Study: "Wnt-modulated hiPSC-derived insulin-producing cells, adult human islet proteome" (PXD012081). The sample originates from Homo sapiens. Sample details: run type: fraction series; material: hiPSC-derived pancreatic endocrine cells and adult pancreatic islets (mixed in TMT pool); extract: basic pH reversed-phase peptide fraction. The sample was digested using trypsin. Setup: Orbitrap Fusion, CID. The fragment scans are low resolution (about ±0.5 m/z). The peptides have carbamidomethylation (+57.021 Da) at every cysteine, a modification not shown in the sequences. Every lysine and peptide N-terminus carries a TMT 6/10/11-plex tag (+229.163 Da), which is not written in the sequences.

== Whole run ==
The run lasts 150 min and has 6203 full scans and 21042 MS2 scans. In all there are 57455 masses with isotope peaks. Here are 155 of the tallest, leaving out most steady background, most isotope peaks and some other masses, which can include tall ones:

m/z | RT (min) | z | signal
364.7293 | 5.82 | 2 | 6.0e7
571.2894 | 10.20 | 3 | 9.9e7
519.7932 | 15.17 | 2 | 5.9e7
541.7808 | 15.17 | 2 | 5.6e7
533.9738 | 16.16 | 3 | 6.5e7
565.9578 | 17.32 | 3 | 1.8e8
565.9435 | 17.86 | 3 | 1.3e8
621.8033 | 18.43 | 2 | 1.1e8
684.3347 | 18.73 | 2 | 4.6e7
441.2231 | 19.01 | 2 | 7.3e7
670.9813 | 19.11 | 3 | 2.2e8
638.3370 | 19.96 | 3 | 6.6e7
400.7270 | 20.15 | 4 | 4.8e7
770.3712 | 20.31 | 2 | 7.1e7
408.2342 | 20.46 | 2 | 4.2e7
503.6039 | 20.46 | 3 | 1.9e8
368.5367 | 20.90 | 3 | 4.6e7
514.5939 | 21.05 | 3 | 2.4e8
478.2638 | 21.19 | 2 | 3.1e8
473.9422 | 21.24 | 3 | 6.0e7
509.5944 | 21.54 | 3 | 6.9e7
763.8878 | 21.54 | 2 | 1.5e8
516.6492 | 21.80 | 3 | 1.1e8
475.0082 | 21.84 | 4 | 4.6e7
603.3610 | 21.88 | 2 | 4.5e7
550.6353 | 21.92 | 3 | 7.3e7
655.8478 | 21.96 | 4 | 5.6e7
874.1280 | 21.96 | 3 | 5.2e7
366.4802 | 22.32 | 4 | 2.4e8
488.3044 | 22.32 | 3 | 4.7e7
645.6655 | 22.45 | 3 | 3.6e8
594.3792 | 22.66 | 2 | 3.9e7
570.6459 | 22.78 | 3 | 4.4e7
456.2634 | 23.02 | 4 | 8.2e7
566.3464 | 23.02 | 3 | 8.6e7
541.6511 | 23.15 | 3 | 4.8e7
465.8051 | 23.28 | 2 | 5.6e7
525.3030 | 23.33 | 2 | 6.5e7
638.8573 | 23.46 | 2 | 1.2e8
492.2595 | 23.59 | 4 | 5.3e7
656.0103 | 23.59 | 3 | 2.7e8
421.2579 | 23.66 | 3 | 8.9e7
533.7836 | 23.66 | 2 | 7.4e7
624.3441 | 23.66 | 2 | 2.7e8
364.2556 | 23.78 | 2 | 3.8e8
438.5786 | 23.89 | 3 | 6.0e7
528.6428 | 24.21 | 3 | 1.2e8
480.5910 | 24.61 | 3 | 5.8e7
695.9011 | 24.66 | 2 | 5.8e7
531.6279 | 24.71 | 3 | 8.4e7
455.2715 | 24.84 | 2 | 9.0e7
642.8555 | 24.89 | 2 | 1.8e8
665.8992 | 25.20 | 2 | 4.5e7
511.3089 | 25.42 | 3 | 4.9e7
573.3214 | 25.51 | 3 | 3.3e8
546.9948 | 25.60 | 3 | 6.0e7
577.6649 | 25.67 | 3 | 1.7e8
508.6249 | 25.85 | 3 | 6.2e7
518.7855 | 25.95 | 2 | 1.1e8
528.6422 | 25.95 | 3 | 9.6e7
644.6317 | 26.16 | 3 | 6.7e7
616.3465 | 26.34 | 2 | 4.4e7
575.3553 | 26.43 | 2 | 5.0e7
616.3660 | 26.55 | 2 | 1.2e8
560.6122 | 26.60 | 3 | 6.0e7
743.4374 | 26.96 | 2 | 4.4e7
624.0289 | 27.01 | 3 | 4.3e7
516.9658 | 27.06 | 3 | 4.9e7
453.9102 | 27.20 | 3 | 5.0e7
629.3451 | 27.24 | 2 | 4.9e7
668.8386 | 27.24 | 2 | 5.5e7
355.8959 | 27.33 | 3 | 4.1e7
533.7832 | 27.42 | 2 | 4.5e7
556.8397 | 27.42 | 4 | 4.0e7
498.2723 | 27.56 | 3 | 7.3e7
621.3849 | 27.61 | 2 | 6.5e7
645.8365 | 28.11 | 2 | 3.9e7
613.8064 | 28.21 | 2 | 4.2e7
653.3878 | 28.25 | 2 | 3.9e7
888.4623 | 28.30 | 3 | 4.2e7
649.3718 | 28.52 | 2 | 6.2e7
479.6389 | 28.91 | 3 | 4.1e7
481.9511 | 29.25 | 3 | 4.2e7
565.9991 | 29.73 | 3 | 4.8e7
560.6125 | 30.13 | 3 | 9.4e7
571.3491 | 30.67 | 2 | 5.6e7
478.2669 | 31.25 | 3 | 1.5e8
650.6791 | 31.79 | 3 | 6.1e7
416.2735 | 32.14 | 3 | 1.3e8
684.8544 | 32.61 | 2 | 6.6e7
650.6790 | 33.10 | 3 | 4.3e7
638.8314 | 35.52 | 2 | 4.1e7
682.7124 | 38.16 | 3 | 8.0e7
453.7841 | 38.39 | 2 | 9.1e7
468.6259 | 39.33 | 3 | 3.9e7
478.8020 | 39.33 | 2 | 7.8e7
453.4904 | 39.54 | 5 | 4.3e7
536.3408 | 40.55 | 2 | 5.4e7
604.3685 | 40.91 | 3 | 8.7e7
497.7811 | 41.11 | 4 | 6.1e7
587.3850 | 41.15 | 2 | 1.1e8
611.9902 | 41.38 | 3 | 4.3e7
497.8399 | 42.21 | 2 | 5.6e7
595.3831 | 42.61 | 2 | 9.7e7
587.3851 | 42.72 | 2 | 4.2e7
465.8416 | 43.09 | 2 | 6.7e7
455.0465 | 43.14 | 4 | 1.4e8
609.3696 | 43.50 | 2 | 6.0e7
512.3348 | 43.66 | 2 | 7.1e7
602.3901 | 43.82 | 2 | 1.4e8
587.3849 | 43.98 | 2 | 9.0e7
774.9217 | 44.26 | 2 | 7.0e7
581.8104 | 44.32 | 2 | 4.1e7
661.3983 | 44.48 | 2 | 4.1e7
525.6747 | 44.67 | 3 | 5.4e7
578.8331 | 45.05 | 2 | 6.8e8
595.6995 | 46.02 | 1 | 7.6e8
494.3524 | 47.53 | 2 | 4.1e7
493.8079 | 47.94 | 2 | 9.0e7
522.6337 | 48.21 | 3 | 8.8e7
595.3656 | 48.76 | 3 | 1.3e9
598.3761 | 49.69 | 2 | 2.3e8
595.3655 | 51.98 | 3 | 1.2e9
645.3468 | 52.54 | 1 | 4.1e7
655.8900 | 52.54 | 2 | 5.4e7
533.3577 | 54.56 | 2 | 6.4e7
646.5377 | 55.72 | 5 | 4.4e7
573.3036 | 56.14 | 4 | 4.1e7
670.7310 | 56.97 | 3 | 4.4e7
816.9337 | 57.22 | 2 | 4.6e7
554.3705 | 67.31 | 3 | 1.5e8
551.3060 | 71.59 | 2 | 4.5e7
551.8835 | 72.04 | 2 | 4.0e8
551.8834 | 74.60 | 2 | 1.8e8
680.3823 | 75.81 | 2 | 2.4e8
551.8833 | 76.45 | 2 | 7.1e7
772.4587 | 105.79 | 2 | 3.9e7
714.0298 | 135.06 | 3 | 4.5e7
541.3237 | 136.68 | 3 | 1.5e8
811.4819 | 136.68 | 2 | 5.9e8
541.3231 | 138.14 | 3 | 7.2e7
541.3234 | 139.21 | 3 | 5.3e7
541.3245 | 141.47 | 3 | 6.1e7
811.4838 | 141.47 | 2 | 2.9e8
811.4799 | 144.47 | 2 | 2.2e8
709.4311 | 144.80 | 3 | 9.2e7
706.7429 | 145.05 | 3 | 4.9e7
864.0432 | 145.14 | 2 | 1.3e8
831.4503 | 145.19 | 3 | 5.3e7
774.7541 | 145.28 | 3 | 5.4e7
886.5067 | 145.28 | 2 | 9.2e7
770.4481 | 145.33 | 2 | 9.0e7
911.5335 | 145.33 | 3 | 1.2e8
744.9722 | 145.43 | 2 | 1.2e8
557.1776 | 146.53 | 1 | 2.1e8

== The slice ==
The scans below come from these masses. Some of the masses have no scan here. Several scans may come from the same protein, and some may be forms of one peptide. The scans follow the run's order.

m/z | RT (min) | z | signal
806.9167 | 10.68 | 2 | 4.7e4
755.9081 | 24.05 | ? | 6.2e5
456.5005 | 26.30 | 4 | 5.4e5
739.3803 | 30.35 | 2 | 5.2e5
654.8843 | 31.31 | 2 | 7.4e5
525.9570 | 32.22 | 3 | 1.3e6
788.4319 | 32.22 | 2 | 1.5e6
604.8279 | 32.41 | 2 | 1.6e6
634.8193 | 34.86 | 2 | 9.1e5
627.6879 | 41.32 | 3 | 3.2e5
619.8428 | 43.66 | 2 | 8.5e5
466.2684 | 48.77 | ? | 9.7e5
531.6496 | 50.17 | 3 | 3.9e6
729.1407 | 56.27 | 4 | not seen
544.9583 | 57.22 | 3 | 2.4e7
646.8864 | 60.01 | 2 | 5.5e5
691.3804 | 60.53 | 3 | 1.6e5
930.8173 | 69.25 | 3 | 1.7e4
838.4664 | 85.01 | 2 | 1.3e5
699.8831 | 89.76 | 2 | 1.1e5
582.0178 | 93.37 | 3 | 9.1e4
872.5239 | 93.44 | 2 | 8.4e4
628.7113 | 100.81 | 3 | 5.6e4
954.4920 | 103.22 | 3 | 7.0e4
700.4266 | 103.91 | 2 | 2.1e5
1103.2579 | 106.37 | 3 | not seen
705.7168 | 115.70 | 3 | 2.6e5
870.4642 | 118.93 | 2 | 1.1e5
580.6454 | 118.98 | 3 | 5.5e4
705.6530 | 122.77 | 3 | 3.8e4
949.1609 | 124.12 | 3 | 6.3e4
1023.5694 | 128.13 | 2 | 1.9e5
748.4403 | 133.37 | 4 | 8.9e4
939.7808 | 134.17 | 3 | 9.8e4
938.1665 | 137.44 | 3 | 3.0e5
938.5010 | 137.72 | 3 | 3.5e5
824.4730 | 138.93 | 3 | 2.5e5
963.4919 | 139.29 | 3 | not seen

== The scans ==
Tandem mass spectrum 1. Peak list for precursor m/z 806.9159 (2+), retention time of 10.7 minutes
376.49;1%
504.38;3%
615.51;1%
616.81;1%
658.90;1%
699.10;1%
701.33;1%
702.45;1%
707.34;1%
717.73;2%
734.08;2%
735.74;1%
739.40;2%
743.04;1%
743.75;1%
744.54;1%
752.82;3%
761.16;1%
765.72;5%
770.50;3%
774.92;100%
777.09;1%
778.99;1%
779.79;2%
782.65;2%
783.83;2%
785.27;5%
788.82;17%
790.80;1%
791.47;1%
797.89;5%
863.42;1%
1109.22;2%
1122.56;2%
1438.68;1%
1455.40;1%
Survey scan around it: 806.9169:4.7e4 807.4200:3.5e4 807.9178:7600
Candidate sequences: {"SM(+15.99)SQAETEGAK": "high"}
Source protein: GRIP and coiled-coil domain-containing protein 2 (GCC2, Q8IWJ2)
Assignments:
m/z 504.38: y3
m/z 1109.22: b8
m/z 797.89: prec-H2O++

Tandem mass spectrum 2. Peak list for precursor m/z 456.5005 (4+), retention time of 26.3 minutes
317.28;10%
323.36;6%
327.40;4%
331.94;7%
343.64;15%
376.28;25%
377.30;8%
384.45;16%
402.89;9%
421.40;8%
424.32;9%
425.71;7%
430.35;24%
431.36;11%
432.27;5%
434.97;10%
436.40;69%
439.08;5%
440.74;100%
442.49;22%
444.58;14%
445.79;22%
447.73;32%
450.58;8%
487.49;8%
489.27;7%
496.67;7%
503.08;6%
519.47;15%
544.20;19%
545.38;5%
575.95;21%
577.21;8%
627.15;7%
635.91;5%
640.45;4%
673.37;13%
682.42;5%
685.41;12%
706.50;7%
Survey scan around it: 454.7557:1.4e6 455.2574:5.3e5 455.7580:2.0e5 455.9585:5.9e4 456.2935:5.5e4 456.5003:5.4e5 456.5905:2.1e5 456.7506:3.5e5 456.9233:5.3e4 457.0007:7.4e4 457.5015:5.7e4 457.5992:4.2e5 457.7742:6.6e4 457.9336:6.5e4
Candidate sequences: {"SNLELM(+15.99)HTVVHAAR": "very high"}
Source protein: Protein Wnt-11 (WNT11, O96014)
Assignments:
m/z 445.79: y8++
m/z 519.47: y9++
m/z 575.95: y10++
m/z 384.45: y10+++
m/z 640.45: y11++
m/z 544.20: b3
m/z 673.37: b4
m/z 635.91: b9++
m/z 685.41: b10++
m/z 436.40: y4-H2O
m/z 317.28: y3 or b1
m/z 545.38: b3 isotope

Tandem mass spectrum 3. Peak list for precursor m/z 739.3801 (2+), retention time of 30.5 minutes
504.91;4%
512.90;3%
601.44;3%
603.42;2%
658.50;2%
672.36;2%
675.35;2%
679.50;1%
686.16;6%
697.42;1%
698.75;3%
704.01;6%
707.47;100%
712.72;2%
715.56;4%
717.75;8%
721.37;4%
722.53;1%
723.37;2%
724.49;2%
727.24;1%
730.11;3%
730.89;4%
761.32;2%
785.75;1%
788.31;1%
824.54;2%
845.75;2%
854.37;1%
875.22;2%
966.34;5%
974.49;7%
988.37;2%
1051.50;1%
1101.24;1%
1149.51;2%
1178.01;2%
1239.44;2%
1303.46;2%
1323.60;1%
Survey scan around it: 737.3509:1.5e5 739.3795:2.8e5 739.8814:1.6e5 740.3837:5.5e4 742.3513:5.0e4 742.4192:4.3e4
Candidate sequences: {"M(+15.99)LLSAPSENDR": "high"}
Source protein: Biorientation of chromosomes in cell division protein 1-like 1 (BOD1L1, Q8NFC6)
Assignments:
m/z 875.22: y8

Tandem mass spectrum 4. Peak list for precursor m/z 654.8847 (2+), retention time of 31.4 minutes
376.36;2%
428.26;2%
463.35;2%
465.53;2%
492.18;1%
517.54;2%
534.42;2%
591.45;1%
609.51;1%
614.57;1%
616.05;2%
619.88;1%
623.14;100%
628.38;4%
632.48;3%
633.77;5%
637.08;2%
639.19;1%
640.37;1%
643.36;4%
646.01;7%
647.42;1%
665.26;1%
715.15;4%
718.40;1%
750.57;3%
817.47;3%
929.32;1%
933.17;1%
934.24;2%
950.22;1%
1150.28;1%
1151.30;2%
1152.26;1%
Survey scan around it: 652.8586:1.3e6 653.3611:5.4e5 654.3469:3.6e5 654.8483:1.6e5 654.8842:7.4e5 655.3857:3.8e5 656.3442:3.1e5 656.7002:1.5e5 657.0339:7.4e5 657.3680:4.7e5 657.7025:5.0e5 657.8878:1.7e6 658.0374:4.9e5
Candidate sequences: {"M(+15.99)DVQLTK": "high"}
Source protein: Intermembrane lipid transfer protein VPS13C (VPS13C, Q709C8)
Assignments:
m/z 376.36: y1
m/z 817.47: y5
m/z 646.01: prec-H2O++

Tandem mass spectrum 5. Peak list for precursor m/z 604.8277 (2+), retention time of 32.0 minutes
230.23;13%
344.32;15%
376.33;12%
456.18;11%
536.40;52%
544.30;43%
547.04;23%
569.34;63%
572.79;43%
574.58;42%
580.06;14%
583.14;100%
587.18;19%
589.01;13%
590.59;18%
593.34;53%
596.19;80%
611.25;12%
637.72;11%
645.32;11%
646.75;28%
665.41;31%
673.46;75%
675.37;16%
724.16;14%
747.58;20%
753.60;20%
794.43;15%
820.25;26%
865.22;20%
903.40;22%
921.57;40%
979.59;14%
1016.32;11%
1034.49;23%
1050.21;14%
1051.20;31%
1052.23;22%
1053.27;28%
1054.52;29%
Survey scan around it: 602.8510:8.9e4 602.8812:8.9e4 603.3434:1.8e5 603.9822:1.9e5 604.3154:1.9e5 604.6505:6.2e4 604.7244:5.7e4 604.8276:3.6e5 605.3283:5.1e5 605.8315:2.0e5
Candidate sequences: {"NAEEFTLR": "very high"}
Source protein: Ubiquitin/ISG15-conjugating enzyme E2 L6 (UBE2L6, O14933)
Assignments:
m/z 536.40: y4
m/z 665.41: y5
m/z 794.43: y6
m/z 865.22: y7
m/z 344.32: b1
m/z 544.30: b3
m/z 673.46: b4
m/z 820.25: b5
m/z 921.57: b6
m/z 1034.49: b7
m/z 903.40: b6-H2O
m/z 645.32: a4
m/z 596.19: prec-H2O++

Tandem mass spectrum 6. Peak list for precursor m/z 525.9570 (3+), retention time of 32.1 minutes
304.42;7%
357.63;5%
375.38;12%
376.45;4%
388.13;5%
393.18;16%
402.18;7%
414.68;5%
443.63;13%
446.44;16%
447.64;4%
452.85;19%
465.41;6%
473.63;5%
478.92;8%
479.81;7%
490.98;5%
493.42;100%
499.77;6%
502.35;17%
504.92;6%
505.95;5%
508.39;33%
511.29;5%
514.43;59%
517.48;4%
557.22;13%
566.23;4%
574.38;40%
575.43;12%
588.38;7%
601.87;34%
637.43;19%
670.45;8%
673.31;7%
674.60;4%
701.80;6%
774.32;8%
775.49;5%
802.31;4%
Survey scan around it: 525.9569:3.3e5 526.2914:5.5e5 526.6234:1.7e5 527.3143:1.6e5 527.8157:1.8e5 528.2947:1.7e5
Candidate sequences: {"EALSTATVQAAER": "very high"}
Source protein: Intermembrane lipid transfer protein VPS13C (VPS13C, Q709C8)
Assignments:
m/z 304.42: y2
m/z 375.38: y3
m/z 446.44: y4
m/z 574.38: y5
m/z 774.32: y7
m/z 517.48: y10++
m/z 508.39: y10-H2O++
m/z 443.63: b7-H2O++
m/z 557.22: b9-H2O++ or y5-NH3
m/z 376.45: y3 isotope
m/z 575.43: y5 isotope
m/z 775.49: y7 isotope

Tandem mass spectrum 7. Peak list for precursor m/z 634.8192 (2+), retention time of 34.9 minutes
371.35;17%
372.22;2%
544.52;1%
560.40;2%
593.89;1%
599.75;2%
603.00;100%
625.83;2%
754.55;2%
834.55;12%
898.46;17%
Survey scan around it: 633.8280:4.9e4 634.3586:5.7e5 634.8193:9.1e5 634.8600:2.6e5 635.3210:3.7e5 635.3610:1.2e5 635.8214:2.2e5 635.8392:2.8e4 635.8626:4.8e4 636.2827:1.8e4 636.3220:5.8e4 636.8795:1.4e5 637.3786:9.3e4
Candidate sequences: {"M(+15.99)CFVDPVR": "low"}
Source protein: Zinc finger FYVE domain-containing protein 21 (ZFYVE21, Q9BQ24), if the peptide is right
Assignments:
m/z 371.35: y3
m/z 898.46: b5
m/z 372.22: y3 isotope

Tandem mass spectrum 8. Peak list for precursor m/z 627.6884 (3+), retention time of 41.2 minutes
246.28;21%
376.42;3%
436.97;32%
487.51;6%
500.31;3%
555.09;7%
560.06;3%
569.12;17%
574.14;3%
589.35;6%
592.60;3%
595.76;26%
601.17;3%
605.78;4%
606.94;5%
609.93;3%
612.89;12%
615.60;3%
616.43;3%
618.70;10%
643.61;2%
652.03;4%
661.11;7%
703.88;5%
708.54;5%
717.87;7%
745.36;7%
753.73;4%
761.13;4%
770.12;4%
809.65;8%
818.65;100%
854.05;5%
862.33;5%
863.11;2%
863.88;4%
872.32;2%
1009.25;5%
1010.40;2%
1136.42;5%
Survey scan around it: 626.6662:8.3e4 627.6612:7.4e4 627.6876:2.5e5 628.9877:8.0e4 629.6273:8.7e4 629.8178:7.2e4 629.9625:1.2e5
Candidate sequences: {"KLGDTYPSISN(+0.98)AR": "very high"}
Source protein: Aminopeptidase B (RNPEP, Q9H4A4)
Assignments:
m/z 246.28: y2
m/z 745.36: y7
m/z 1009.25: y9
m/z 872.32: b4
m/z 436.97: b4++
m/z 1136.42: b6
m/z 569.12: b6++
m/z 761.13: b10++
m/z 818.65: b11++
m/z 854.05: b12++
m/z 1010.40: y9 isotope

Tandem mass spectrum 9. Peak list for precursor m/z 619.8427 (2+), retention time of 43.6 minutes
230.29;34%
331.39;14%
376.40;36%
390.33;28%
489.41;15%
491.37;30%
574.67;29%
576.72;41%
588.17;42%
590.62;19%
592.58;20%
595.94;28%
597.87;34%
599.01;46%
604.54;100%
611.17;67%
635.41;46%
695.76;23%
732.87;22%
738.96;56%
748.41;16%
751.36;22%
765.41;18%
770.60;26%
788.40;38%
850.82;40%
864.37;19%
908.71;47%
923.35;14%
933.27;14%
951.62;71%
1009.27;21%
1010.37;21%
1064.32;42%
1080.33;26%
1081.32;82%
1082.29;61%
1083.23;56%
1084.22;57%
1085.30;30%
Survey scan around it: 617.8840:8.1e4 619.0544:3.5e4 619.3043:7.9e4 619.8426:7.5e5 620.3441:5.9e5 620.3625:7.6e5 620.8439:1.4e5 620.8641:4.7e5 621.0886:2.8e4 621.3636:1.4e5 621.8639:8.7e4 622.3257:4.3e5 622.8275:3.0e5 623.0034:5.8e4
Candidate sequences: {"TCLPSYLR": "very high"}
Source protein: Cullin-7 (CUL7, Q14999)
Assignments:
m/z 635.41: y5
m/z 748.41: y6
m/z 908.71: y7
m/z 331.39: b1
m/z 491.37: b2
m/z 604.54: b3
m/z 788.40: b5
m/z 951.62: b6
m/z 770.60: b5-H2O
m/z 611.17: prec-H2O++

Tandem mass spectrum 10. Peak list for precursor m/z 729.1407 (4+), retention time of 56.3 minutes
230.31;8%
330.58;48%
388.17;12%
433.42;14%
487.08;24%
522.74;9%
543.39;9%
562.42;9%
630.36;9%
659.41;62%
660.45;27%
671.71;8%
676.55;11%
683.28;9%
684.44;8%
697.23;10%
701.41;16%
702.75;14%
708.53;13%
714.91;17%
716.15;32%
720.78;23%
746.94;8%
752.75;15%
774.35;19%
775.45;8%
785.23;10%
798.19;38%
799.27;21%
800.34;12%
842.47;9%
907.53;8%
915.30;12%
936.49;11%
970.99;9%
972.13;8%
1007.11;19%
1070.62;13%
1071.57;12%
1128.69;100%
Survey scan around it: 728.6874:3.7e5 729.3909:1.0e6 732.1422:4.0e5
Candidate sequences: {"SEALAVDGAGKPGAEEAQDPEGK": "very high"}
Source protein: Chromogranin-A (CHGA, P10645)
Assignments:
m/z 433.42: y2
m/z 562.42: y3
m/z 659.41: y4
m/z 330.58: y4++
m/z 774.35: y5
m/z 907.53: y13++
m/z 936.49: y14++
m/z 630.36: b4
m/z 701.41: b5
m/z 915.30: b7
m/z 842.47: b14++
m/z 970.99: b16++
m/z 1070.62: b18++
m/z 683.28: b5-H2O
m/z 660.45: y4 isotope
m/z 775.45: y5 isotope

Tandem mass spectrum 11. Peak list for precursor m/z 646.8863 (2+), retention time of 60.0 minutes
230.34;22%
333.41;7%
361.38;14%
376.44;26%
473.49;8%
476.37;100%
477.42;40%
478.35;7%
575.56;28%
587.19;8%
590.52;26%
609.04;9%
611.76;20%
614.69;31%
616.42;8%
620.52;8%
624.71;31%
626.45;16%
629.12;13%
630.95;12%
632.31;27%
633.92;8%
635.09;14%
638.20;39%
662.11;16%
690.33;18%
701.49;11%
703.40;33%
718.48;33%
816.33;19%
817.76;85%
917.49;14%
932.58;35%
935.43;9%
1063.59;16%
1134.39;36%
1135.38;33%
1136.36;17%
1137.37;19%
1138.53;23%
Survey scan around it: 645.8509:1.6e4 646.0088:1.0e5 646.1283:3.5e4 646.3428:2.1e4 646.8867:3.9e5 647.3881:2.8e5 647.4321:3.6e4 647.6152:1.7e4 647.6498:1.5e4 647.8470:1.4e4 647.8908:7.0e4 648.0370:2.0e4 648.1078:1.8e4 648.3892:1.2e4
Candidate sequences: {"MDVQLTK": "very high"}
Source protein: Intermembrane lipid transfer protein VPS13C (VPS13C, Q709C8)
Assignments:
m/z 376.44: y1
m/z 590.52: y3
m/z 718.48: y4
m/z 817.76: y5
m/z 932.58: y6
m/z 361.38: b1
m/z 476.37: b2
m/z 575.56: b3
m/z 703.40: b4
m/z 816.33: b5
m/z 917.49: b6
m/z 701.49: y4-NH3
m/z 333.41: a1
m/z 638.20: prec-H2O++

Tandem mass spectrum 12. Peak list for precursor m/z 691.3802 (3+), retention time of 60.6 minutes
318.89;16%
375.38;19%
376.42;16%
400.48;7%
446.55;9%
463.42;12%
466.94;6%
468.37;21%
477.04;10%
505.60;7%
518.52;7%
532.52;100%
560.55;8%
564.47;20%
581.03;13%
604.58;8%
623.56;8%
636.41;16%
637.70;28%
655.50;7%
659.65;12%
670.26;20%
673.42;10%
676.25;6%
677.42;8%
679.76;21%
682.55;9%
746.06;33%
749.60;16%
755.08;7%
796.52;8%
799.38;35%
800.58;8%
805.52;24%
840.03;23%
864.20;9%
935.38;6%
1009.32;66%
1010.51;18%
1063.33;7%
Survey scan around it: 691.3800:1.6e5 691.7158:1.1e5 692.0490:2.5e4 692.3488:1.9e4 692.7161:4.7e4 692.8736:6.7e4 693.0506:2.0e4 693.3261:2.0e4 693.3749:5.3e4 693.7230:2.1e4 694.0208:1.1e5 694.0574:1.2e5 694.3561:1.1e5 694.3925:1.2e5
Candidate sequences: {"APTHIWQPLPAQEAQR": "high"}
Source protein: MAGE-like protein 2 (MAGEL2, Q9UJ55)
Assignments:
m/z 799.38: y7
m/z 400.48: y7++
m/z 1009.32: y9
m/z 505.60: y9++
m/z 636.41: b4
m/z 318.89: b4++
m/z 749.60: b5
m/z 375.38: b5++
m/z 935.38: b6
m/z 468.37: b6++
m/z 532.52: b7++
m/z 581.03: b8++
m/z 637.70: b9++
m/z 560.55: y10-H2O++
m/z 1010.51: y9 isotope

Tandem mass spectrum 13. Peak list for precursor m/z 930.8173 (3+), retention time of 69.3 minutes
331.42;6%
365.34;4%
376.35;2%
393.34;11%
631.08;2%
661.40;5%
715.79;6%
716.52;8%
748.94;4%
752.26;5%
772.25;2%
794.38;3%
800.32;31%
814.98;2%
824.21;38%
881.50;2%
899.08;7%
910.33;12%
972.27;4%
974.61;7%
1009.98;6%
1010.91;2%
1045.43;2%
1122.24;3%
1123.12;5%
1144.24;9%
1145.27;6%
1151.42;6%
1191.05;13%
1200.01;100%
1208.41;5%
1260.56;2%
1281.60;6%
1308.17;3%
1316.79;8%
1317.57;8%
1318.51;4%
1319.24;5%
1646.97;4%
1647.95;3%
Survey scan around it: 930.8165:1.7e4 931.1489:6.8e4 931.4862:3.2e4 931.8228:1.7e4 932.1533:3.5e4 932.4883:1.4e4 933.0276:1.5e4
Candidate sequences: {"YPGPQAEGDSEGLSQGLVDREK": "very high"}
Source protein: Chromogranin-A (CHGA, P10645)
Assignments:
m/z 376.35: y1
m/z 661.40: y3
m/z 331.42: y3++
m/z 1045.43: y7
m/z 1260.56: y9
m/z 631.08: y9++
m/z 715.79: y11++
m/z 1646.97: y13
m/z 824.21: y13++
m/z 881.50: y14++
m/z 910.33: y15++
m/z 974.61: y16++
m/z 1009.98: y17++
m/z 748.94: y19+++
m/z 1151.42: y20++
m/z 1200.01: y21++
m/z 393.34: b1
m/z 1208.41: b21++
m/z 814.98: y13-H2O++
m/z 365.34: a1
m/z 800.32: y21+++ or b14-H2O++
m/z 1191.05: y21-NH3++ or y21-H2O++
m/z 1647.95: y13 isotope

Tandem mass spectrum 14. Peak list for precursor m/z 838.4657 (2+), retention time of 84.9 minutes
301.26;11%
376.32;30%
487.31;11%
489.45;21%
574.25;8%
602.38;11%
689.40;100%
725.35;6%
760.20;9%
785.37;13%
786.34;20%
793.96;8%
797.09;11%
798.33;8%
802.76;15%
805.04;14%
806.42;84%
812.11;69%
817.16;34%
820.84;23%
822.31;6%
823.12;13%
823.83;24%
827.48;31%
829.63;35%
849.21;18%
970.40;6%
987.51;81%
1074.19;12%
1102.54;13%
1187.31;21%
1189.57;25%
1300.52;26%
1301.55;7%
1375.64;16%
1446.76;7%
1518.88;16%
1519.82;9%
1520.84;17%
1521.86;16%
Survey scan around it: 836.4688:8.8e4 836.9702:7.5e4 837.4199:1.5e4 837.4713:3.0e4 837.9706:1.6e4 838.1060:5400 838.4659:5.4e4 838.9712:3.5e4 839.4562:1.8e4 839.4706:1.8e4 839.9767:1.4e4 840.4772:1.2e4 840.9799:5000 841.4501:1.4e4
Candidate sequences: {"AWSDCPQIIK": "very high"}
Source protein: Capping protein-inhibiting regulator of actin dynamics (CRACD, Q6ZU35)
Assignments:
m/z 376.32: y1
m/z 489.45: y2
m/z 602.38: y3
m/z 827.48: y5
m/z 987.51: y6
m/z 1102.54: y7
m/z 1189.57: y8
m/z 1375.64: y9
m/z 301.26: b1
m/z 487.31: b2
m/z 574.25: b3
m/z 689.40: b4
m/z 849.21: b5
m/z 1074.19: b7
m/z 1187.31: b8
m/z 1300.52: b9
m/z 970.40: y6-NH3
m/z 829.63: prec-H2O++
m/z 1301.55: b9 isotope

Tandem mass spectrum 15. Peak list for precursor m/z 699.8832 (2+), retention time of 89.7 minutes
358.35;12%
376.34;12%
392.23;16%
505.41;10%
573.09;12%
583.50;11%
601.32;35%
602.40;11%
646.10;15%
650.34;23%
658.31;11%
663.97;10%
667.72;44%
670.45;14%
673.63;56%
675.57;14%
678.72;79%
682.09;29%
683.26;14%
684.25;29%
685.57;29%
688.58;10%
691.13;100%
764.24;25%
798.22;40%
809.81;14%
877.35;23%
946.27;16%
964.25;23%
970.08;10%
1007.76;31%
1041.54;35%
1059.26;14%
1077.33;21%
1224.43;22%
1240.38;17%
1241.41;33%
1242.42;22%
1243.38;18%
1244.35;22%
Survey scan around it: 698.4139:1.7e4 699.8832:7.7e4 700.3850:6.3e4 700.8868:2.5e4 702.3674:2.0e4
Candidate sequences: {"QNEYLSLFR": "very high"}
Source protein: High affinity 3',5'-cyclic-AMP phosphodiesterase 7A (PDE7A, Q13946)
Assignments:
m/z 798.22: y6
m/z 1041.54: y8
m/z 601.32: b3
m/z 764.24: b4
m/z 877.35: b5
m/z 964.25: b6
m/z 1077.33: b7
m/z 1224.43: b8
m/z 946.27: b6-H2O
m/z 573.09: a3
m/z 691.13: prec-H2O++
m/z 602.40: b3 isotope

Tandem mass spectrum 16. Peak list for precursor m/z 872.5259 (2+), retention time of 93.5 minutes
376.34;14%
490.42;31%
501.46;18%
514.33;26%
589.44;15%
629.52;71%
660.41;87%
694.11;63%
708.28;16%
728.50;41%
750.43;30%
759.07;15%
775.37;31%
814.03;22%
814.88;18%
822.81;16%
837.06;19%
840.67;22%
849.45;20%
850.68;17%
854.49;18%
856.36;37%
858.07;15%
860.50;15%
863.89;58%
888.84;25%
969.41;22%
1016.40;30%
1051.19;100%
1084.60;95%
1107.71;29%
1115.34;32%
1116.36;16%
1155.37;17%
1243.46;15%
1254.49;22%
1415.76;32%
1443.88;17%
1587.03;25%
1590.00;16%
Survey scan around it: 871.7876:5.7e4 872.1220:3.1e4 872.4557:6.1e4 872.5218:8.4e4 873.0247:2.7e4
Candidate sequences: {"ASLQVQLDAVNK": "very high"}
Source protein: Tripartite motif-containing protein 2 (TRIM2, Q9C040)
Assignments:
m/z 376.34: y1
m/z 490.42: y2
m/z 589.44: y3
m/z 660.41: y4
m/z 775.37: y5
m/z 1016.40: y7
m/z 1115.34: y8
m/z 1243.46: y9
m/z 1443.88: y11
m/z 501.46: b3
m/z 629.52: b4
m/z 728.50: b5
m/z 856.36: b6
m/z 969.41: b7
m/z 1084.60: b8
m/z 1155.37: b9
m/z 1254.49: b10
m/z 863.89: prec-H2O++
m/z 1116.36: y8 isotope

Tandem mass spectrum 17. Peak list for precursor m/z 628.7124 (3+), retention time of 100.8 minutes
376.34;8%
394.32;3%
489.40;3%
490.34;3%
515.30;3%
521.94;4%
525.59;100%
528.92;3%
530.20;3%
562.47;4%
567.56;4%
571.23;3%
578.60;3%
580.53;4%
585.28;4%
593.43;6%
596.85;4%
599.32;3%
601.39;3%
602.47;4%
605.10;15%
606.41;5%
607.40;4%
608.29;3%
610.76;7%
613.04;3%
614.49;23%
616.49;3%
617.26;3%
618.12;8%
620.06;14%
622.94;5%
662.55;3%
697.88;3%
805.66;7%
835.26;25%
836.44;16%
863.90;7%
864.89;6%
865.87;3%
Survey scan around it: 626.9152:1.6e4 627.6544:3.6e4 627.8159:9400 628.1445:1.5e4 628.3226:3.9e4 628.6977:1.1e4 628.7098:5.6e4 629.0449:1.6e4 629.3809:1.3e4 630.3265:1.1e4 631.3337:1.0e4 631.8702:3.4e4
Candidate sequences: {"KSIFDPNTFK": "moderate"}
Source protein: Disks large homolog 5 (DLG5, Q8TDM6), if the peptide is right
Assignments:
m/z 376.34: y1
m/z 835.26: y5
m/z 525.59: b5++
m/z 836.44: y5 isotope

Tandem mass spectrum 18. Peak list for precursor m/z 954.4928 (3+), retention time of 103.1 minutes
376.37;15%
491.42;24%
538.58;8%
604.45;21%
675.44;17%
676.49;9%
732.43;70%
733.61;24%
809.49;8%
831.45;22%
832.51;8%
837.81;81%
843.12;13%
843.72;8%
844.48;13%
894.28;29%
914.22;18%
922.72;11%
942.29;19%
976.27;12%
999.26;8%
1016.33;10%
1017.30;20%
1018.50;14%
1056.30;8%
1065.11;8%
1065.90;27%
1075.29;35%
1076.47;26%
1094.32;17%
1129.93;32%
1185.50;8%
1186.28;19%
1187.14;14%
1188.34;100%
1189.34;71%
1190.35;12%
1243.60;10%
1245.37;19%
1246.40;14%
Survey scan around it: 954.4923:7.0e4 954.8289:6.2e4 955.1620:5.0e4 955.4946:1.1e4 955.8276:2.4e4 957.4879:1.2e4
Candidate sequences: {"M(+15.99)LGEDGQVIGPSQESAGEVGALDK": "very high"}
Source protein: Cullin-7 (CUL7, Q14999)
Assignments:
m/z 376.37: y1
m/z 491.42: y2
m/z 604.45: y3
m/z 675.44: y4
m/z 732.43: y5
m/z 831.45: y6
m/z 1017.30: y8
m/z 837.81: y15++
m/z 894.28: y16++
m/z 976.27: b7
m/z 1075.29: b8
m/z 1188.34: b9
m/z 843.72: b14++
m/z 922.72: b16++
m/z 1016.33: b18++
m/z 1065.90: b19++
m/z 1129.93: b21++
m/z 1186.28: b22++
m/z 1056.30: b19-H2O++
m/z 1243.60: b23++ or y23++
m/z 676.49: y4 isotope
m/z 733.61: y5 isotope
m/z 832.51: y6 isotope
m/z 1076.47: b8 isotope
m/z 1189.34: b9 isotope

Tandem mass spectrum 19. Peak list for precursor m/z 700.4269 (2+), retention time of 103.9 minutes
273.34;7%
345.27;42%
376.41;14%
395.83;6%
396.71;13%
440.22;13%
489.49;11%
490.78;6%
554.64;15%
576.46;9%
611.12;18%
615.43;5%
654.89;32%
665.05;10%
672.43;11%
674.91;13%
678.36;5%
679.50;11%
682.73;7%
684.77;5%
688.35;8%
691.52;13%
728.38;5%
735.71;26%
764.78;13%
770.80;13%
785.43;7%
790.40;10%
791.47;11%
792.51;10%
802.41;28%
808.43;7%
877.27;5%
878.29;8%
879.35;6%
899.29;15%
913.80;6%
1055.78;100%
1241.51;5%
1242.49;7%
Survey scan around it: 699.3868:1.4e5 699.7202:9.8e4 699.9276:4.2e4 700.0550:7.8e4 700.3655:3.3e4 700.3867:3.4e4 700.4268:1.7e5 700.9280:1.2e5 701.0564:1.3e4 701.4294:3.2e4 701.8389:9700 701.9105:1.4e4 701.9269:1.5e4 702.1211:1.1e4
Candidate sequences: {"N(+0.98)TLLIAGLQAR": "very low"}
Source protein: Dolichyl-diphosphooligosaccharide--protein glycosyltransferase 48 kDa subunit (DDOST, P39656), if the peptide is right
Assignments:
m/z 615.43: y6
m/z 728.38: y7
m/z 1055.78: y10
m/z 345.27: b1
m/z 672.43: b4
m/z 785.43: b5
m/z 913.80: b7
m/z 691.52: prec-H2O++

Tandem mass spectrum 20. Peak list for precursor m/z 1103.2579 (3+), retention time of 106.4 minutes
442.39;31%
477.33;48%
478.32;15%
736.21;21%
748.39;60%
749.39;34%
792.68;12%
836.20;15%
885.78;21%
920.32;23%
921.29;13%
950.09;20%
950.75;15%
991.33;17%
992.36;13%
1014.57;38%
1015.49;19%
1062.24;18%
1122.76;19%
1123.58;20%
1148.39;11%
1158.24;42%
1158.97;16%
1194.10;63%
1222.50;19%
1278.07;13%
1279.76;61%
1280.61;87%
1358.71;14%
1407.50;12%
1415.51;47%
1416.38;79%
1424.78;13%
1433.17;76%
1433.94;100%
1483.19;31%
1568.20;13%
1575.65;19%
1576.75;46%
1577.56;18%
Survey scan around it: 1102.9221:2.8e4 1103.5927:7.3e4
Candidate sequences: unknown

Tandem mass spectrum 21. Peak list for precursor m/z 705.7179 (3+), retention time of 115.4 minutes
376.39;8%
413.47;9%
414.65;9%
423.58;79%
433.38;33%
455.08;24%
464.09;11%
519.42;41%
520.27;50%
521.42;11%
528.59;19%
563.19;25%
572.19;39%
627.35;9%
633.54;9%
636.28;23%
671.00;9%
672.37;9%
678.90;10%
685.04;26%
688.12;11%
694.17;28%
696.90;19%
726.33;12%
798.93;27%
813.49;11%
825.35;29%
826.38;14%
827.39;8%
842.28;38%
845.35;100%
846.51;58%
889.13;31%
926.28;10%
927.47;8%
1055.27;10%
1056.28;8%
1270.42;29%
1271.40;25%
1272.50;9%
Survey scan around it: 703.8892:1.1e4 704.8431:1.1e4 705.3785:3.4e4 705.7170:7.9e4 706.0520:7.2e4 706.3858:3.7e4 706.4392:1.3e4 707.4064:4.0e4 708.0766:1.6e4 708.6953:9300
Candidate sequences: {"FSVYVTESQPDLSGK": "very high"}
Source protein: Translation initiation factor eIF2B subunit alpha (EIF2B1, Q14232)
Assignments:
m/z 376.39: y1
m/z 433.38: y2
m/z 520.27: y3
m/z 633.54: y4
m/z 845.35: y6
m/z 423.58: y6++
m/z 464.09: b2
m/z 563.19: b3
m/z 726.33: b4
m/z 825.35: b5
m/z 926.28: b6
m/z 1055.27: b7
m/z 528.59: b7++
m/z 572.19: b8++
m/z 1270.42: b9
m/z 842.28: b13++
m/z 519.42: b7-H2O++
m/z 521.42: y3 isotope
m/z 846.51: y6 isotope
m/z 1056.28: b7 isotope
m/z 1271.40: b9 isotope

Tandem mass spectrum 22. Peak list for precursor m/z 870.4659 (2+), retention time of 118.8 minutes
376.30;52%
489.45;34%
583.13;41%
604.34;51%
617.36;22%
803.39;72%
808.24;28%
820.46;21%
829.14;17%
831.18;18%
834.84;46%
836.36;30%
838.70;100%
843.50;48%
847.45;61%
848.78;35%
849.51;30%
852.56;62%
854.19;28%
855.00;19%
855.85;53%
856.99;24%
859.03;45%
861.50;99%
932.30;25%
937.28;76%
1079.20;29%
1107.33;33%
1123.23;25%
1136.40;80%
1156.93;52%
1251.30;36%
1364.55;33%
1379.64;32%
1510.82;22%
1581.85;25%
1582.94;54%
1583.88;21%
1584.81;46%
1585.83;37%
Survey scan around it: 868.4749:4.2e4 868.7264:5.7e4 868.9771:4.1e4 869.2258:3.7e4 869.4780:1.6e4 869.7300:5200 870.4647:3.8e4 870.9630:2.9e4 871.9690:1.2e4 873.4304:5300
Candidate sequences: {"MNEGFEWQLK": "very high"}
Source protein: Dual specificity protein phosphatase 12 (DUSP12, Q9UNI6)
Assignments:
m/z 376.30: y1
m/z 489.45: y2
m/z 617.36: y3
m/z 803.39: y4
m/z 932.30: y5
m/z 1136.40: y7
m/z 1379.64: y9
m/z 604.34: b3
m/z 808.24: b5
m/z 937.28: b6
m/z 1123.23: b7
m/z 1251.30: b8
m/z 1364.55: b9
m/z 861.50: prec-H2O++

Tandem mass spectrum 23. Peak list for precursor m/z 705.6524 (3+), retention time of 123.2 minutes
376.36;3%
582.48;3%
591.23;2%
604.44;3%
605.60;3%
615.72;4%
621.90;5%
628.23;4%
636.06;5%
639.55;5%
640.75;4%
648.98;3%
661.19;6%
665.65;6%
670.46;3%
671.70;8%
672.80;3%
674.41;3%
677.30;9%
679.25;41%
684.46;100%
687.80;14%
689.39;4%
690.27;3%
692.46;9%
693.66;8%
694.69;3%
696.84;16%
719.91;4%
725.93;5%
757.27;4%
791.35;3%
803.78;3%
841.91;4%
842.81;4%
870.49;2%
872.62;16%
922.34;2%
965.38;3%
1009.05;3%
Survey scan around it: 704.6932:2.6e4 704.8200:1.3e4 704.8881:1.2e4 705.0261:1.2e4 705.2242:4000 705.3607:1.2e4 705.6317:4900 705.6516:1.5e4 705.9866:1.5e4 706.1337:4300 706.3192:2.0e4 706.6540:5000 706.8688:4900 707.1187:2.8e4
Candidate sequences: no confident match

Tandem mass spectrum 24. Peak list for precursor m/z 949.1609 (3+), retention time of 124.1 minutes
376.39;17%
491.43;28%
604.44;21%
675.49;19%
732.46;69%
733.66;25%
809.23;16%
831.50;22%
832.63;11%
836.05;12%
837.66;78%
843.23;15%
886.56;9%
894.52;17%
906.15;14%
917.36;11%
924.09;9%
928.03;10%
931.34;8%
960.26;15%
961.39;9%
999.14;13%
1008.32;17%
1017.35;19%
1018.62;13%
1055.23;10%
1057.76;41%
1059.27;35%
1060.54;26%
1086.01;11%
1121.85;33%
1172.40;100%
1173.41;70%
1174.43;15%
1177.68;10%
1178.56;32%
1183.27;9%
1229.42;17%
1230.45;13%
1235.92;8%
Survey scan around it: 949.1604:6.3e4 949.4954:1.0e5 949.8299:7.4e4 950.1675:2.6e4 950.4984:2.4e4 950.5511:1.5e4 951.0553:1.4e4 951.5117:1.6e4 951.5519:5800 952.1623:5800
Relative to scan 18, this peptide measures about 16.00 Da lighter. The peaks in common include scan 18's y1, y2, y3, y4, y5, y6, y8 and y15++. Moved by the same mass, divided by the ion's charge: that scan's b8 to 1059.27, b9 to 1172.40, b14++ to 836.05, b18++ to 1008.32, b19++ to 1057.76.
Candidate sequences: {"MLGEDGQVIGPSQESAGEVGALDK": "very high"}
Source protein: Cullin-7 (CUL7, Q14999)
Assignments:
m/z 376.39: y1
m/z 491.43: y2
m/z 604.44: y3
m/z 675.49: y4
m/z 732.46: y5
m/z 831.50: y6
m/z 1017.35: y8
m/z 809.23: y14++
m/z 837.66: y15++
m/z 1059.27: b8
m/z 1172.40: b9
m/z 1229.42: b10
m/z 836.05: b14++
m/z 1008.32: b18++
m/z 1057.76: b19++
m/z 1086.01: b20++
m/z 1121.85: b21++
m/z 1178.56: b22++
m/z 1235.92: b23++
m/z 960.26: b7 or y7
m/z 733.66: y5 isotope
m/z 832.63: y6 isotope
m/z 1173.41: b9 isotope
m/z 1230.45: b10 isotope

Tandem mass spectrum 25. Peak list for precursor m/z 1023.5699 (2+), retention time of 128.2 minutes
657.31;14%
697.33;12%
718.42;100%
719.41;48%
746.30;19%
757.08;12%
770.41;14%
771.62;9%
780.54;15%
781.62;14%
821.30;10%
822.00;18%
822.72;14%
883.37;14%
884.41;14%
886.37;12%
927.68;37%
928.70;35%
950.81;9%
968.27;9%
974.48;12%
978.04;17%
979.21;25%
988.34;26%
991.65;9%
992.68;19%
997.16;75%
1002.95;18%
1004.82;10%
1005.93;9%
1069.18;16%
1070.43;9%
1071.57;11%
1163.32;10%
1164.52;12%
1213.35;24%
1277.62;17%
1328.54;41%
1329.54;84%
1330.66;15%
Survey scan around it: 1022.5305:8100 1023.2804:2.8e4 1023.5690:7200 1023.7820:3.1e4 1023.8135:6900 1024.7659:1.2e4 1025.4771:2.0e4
Candidate sequences: {"AEINILLCGDPGTSK": "high"}
Source protein: DNA replication licensing factor MCM4 (MCM4, P33991)
Assignments:
m/z 718.42: y5
m/z 1163.32: y9
m/z 657.31: b4
m/z 770.41: b5
m/z 883.37: b6
m/z 1328.54: b10
m/z 719.41: y5 isotope

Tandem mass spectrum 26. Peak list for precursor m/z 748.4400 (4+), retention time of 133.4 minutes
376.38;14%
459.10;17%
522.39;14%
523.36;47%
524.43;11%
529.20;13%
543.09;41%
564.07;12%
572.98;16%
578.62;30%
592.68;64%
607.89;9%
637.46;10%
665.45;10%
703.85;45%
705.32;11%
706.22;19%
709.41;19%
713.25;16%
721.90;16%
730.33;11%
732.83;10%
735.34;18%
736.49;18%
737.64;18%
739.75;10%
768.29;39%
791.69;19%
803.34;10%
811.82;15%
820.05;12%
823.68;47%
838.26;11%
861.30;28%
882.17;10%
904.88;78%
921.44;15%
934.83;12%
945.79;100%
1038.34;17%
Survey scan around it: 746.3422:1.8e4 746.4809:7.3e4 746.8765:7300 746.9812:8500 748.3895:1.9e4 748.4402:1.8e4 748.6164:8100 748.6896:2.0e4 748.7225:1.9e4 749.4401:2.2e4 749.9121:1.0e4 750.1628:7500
Candidate sequences: {"EAEKPAVPETAGIKFPDFK": "very high"}
Source protein: DNA methyltransferase 1-associated protein 1 (DMAP1, Q9NPF5)
Assignments:
m/z 376.38: y1
m/z 523.36: y2
m/z 735.34: y4
m/z 904.88: y12++
m/z 1038.34: y15++
m/z 459.10: b4++
m/z 543.09: b6++
m/z 592.68: b7++
m/z 820.05: b12++
m/z 703.85: b14+++
m/z 823.68: b17+++
m/z 705.32: b9++ or y8++
m/z 791.69: y10++ or b11++
m/z 524.43: y2 isotope

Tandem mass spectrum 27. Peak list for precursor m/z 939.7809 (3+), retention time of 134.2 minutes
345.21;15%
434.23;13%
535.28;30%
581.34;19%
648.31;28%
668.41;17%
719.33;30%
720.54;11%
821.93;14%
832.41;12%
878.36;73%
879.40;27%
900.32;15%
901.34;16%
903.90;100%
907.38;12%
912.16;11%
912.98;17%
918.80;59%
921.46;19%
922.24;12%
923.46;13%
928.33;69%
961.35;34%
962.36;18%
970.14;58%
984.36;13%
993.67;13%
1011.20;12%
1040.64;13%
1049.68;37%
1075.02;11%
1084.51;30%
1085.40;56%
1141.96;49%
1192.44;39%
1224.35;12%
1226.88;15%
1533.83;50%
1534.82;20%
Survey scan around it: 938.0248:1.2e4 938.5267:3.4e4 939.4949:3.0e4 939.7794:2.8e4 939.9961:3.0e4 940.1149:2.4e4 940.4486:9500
Candidate sequences: {"STYSPLPDDYNCNVELALTSDGR at M+1": "moderate", "STYSPLPDDYNCN(+0.98)VELALTSDGR": "very low"}
Source protein: Large ribosomal subunit protein mL42 (MRPL42, Q9Y6G3)
Assignments, taking the likeliest candidate:
m/z 434.23: y4
m/z 535.28: y5
m/z 648.31: y6
m/z 719.33: y7
m/z 832.41: y8
m/z 961.35: y9
m/z 921.46: y16++
m/z 970.14: y17++
m/z 1075.02: y19++
m/z 581.34: b3
m/z 668.41: b4
m/z 878.36: b6
m/z 821.93: b12++
m/z 928.33: b14++
m/z 1049.68: b16++
m/z 1085.40: b17++
m/z 1141.96: b18++
m/z 1192.44: b19++
m/z 1040.64: b16-H2O++
m/z 879.40: b6 isotope
m/z 962.36: y9 isotope

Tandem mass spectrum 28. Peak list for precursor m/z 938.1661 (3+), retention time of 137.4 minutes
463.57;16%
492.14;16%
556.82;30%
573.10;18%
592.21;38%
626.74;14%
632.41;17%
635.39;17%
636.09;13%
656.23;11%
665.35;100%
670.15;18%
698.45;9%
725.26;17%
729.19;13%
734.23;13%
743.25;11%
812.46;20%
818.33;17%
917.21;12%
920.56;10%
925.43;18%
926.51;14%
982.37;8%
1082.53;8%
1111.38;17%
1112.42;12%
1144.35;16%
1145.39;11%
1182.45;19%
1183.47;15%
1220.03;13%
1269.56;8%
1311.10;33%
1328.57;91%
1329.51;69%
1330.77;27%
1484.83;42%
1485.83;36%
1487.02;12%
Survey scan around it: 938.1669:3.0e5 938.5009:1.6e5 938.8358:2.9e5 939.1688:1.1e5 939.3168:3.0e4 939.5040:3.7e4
Candidate sequences: {"ILLENLGEASSQPSPTQSVQETVR": "very high"}
Source protein: Intermembrane lipid transfer protein VPS13C (VPS13C, Q709C8)
Assignments:
m/z 632.41: y5
m/z 818.33: y7
m/z 1144.35: y10
m/z 1328.57: y12
m/z 729.19: y13++
m/z 698.45: b4
m/z 812.46: b5
m/z 925.43: b6
m/z 982.37: b7
m/z 1111.38: b8
m/z 1182.45: b9
m/z 1269.56: b10
m/z 635.39: b10++
m/z 1484.83: b12
m/z 743.25: b12++
m/z 1220.03: b21++
m/z 926.51: b6 isotope
m/z 1112.42: b8 isotope
m/z 1145.39: y10 isotope
m/z 1183.47: b9 isotope
m/z 1329.51: y12 isotope
m/z 1485.83: b12 isotope

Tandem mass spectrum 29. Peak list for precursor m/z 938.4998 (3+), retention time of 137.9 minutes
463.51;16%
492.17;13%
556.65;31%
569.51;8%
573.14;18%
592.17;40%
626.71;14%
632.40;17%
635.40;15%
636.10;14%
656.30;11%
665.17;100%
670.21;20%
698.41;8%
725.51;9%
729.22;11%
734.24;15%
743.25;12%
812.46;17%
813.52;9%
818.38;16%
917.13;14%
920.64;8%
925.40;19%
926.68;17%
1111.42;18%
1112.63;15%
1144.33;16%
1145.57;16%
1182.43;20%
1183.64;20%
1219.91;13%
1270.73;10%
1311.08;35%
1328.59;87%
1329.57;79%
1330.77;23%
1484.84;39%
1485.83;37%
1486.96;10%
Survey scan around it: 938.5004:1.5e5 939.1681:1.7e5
Against scan 28, this peptide measures about 1.00 Da heavier. Recurring here: scan 28's b4, b12++, b21++, y5, y7, y10, y12 and y13++.
Candidate sequences: {"ILLEN(+0.98)LGEASSQPSPTQSVQETVR": "moderate", "ILLENLGEASSQPSPTQ(+0.98)SVQETVR": "very low", "ILLENLGEASSQPSPTQSVQETVR at M+1": "very low"}
Source protein: Intermembrane lipid transfer protein VPS13C (VPS13C, Q709C8)
Assignments, taking the likeliest candidate:
m/z 632.40: y5
m/z 818.38: y7
m/z 1144.33: y10
m/z 1328.59: y12
m/z 665.17: y12++
m/z 729.22: y13++
m/z 569.51: b3
m/z 698.41: b4
m/z 926.68: b6
m/z 1183.64: b9
m/z 743.25: b12++
m/z 1219.91: b21++
m/z 925.40: b16-H2O++
m/z 1311.08: b23-H2O++
m/z 1270.73: b10 or b22++
m/z 1329.57: y12 isotope

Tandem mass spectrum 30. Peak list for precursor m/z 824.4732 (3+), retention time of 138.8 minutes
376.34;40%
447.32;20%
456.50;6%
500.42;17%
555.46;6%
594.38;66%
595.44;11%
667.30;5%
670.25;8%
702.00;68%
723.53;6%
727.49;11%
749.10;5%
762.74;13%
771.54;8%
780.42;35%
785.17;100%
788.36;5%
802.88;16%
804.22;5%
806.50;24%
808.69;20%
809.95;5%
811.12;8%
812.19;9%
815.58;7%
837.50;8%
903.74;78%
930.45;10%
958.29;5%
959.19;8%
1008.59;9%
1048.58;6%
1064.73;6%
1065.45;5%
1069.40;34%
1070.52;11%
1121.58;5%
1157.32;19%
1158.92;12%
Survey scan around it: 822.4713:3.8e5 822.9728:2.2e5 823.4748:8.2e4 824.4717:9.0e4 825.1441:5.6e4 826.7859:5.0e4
Candidate sequences: {"LLVGTQIDLRDDPSTIEK": "very high"}
Source protein: Cell division control protein 42 homolog (CDC42, P60953)
Assignments:
m/z 376.34: y1
m/z 806.50: y5
m/z 903.74: y6
m/z 702.00: y10++
m/z 930.45: y14++
m/z 959.19: y15++
m/z 1008.59: y16++
m/z 1065.45: y17++
m/z 456.50: b2
m/z 555.46: b3
m/z 1069.40: b8
m/z 670.25: b10++
m/z 727.49: b11++
m/z 785.17: b12++
m/z 1048.58: b17++
m/z 788.36: y5-H2O
m/z 594.38: b4-H2O
m/z 595.44: b4-H2O isotope
m/z 1070.52: b8 isotope

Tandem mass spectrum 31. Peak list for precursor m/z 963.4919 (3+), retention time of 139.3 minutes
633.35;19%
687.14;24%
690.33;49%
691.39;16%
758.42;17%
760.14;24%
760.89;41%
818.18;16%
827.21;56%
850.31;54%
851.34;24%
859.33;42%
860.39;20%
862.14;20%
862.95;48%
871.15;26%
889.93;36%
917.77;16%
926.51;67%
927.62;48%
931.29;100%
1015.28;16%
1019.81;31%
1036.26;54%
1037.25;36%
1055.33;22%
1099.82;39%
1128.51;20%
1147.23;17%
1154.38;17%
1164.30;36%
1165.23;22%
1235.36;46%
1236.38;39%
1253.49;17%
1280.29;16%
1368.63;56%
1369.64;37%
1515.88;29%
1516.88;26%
Candidate sequences: {"VVNSETPVVVDFHAQWCGPCK at M+1": "moderate", "VVNSETPVVVDFHAQ(+0.98)WCGPCK": "very low"}
Source protein: Thioredoxin, mitochondrial (TXN2, Q99757), if the peptide is right
Assignments, taking the likeliest candidate:
m/z 633.35: y3
m/z 690.33: y4
m/z 850.31: y5
m/z 1036.26: y6
m/z 1164.30: y7
m/z 1235.36: y8
m/z 760.14: y10++
m/z 1015.28: y15++
m/z 1280.29: y20++
m/z 859.33: b6
m/z 1055.33: b8
m/z 1154.38: b9
m/z 1253.49: b10
m/z 1368.63: b11
m/z 1515.88: b12
m/z 827.21: b13++
m/z 862.95: b14++
m/z 926.51: b15++
m/z 1019.81: b16++
m/z 1099.82: b17++
m/z 1128.51: b18++
m/z 758.42: b12++ or b5
m/z 917.77: b15-H2O++ or b15-NH3++
m/z 691.39: y4 isotope
m/z 851.34: y5 isotope
m/z 860.39: b6 isotope
m/z 1037.25: y6 isotope
m/z 1165.23: y7 isotope
m/z 1236.38: y8 isotope
m/z 1369.64: b11 isotope
m/z 1516.88: b12 isotope

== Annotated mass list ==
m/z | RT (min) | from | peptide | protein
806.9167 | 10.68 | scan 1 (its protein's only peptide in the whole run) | SM(+15.99)SQAETEGAK | GCC2 (rests on one peptide)
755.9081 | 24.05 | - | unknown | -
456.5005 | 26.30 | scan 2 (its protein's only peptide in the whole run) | SNLELM(+15.99)HTVVHAAR | WNT11 (rests on one peptide)
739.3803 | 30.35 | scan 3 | M(+15.99)LLSAPSENDR | BOD1L1
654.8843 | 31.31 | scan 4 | M(+15.99)DVQLTK | VPS13C
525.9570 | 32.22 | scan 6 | EALSTATVQAAER | VPS13C
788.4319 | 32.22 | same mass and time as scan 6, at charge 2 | EALSTATVQAAER | VPS13C
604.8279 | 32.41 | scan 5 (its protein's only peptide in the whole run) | NAEEFTLR | UBE2L6 (rests on one peptide)
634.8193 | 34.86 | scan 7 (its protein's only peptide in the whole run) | M(+15.99)CFVDPVR (uncertain) | ZFYVE21, if the peptide is right (rests on one peptide)
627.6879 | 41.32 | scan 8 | KLGDTYPSISN(+0.98)AR | RNPEP
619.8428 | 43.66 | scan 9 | TCLPSYLR | CUL7
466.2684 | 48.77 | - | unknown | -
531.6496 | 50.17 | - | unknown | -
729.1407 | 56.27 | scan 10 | SEALAVDGAGKPGAEEAQDPEGK | CHGA
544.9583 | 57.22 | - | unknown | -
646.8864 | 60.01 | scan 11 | MDVQLTK | VPS13C
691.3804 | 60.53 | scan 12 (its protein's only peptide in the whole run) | APTHIWQPLPAQEAQR | MAGEL2 (rests on one peptide)
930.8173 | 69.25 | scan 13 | YPGPQAEGDSEGLSQGLVDREK | CHGA
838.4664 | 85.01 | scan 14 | AWSDCPQIIK | CRACD
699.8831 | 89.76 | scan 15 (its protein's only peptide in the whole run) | QNEYLSLFR | PDE7A (rests on one peptide)
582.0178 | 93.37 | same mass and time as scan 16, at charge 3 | ASLQVQLDAVNK | TRIM2
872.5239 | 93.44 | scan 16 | ASLQVQLDAVNK | TRIM2
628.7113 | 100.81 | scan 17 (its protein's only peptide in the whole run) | KSIFDPNTFK (uncertain) | DLG5, if the peptide is right (rests on one peptide)
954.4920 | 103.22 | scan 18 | M(+15.99)LGEDGQVIGPSQESAGEVGALDK | CUL7
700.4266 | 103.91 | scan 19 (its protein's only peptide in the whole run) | N(+0.98)TLLIAGLQAR (only a guess) | DDOST, if the peptide is right (rests on one peptide)
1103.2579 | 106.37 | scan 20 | unknown | -
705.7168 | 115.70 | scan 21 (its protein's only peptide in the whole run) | FSVYVTESQPDLSGK | EIF2B1 (rests on one peptide)
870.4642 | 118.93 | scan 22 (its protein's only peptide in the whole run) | MNEGFEWQLK | DUSP12 (rests on one peptide)
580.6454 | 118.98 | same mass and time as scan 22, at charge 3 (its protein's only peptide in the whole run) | MNEGFEWQLK | DUSP12 (rests on one peptide)
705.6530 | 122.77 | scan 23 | unknown | -
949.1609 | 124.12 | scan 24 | MLGEDGQVIGPSQESAGEVGALDK | CUL7
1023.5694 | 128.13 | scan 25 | AEINILLCGDPGTSK | MCM4
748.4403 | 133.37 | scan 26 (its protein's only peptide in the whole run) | EAEKPAVPETAGIKFPDFK | DMAP1 (rests on one peptide)
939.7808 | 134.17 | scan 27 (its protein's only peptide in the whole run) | STYSPLPDDYNCNVELALTSDGR at M+1 (modification uncertain) | MRPL42 (rests on one peptide)
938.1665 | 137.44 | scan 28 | ILLENLGEASSQPSPTQSVQETVR | VPS13C
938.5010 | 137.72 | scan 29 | ILLEN(+0.98)LGEASSQPSPTQSVQETVR (modification uncertain) | VPS13C
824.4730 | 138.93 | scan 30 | LLVGTQIDLRDDPSTIEK | CDC42
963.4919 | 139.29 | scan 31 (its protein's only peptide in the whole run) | VVNSETPVVVDFHAQWCGPCK at M+1 (uncertain) | TXN2, if the peptide is right (rests on one peptide)

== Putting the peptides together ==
- Scans 4, 6, 11, 28 and 29: 3 peptides of Intermembrane lipid transfer protein VPS13C (VPS13C, Q709C8). These scans cover residues 1292-1298, 1727-1739 and 1881-1904 of its 3753 residues.
- Scans 9, 18 and 24: 2 peptides of Cullin-7 (CUL7, Q14999). These scans cover residues 81-104 and 1412-1419 of its 1698 residues.
- Scans 10 and 13: 2 peptides of Chromogranin-A (CHGA, P10645). These scans cover residues 194-215 and 272-294 of its 457 residues.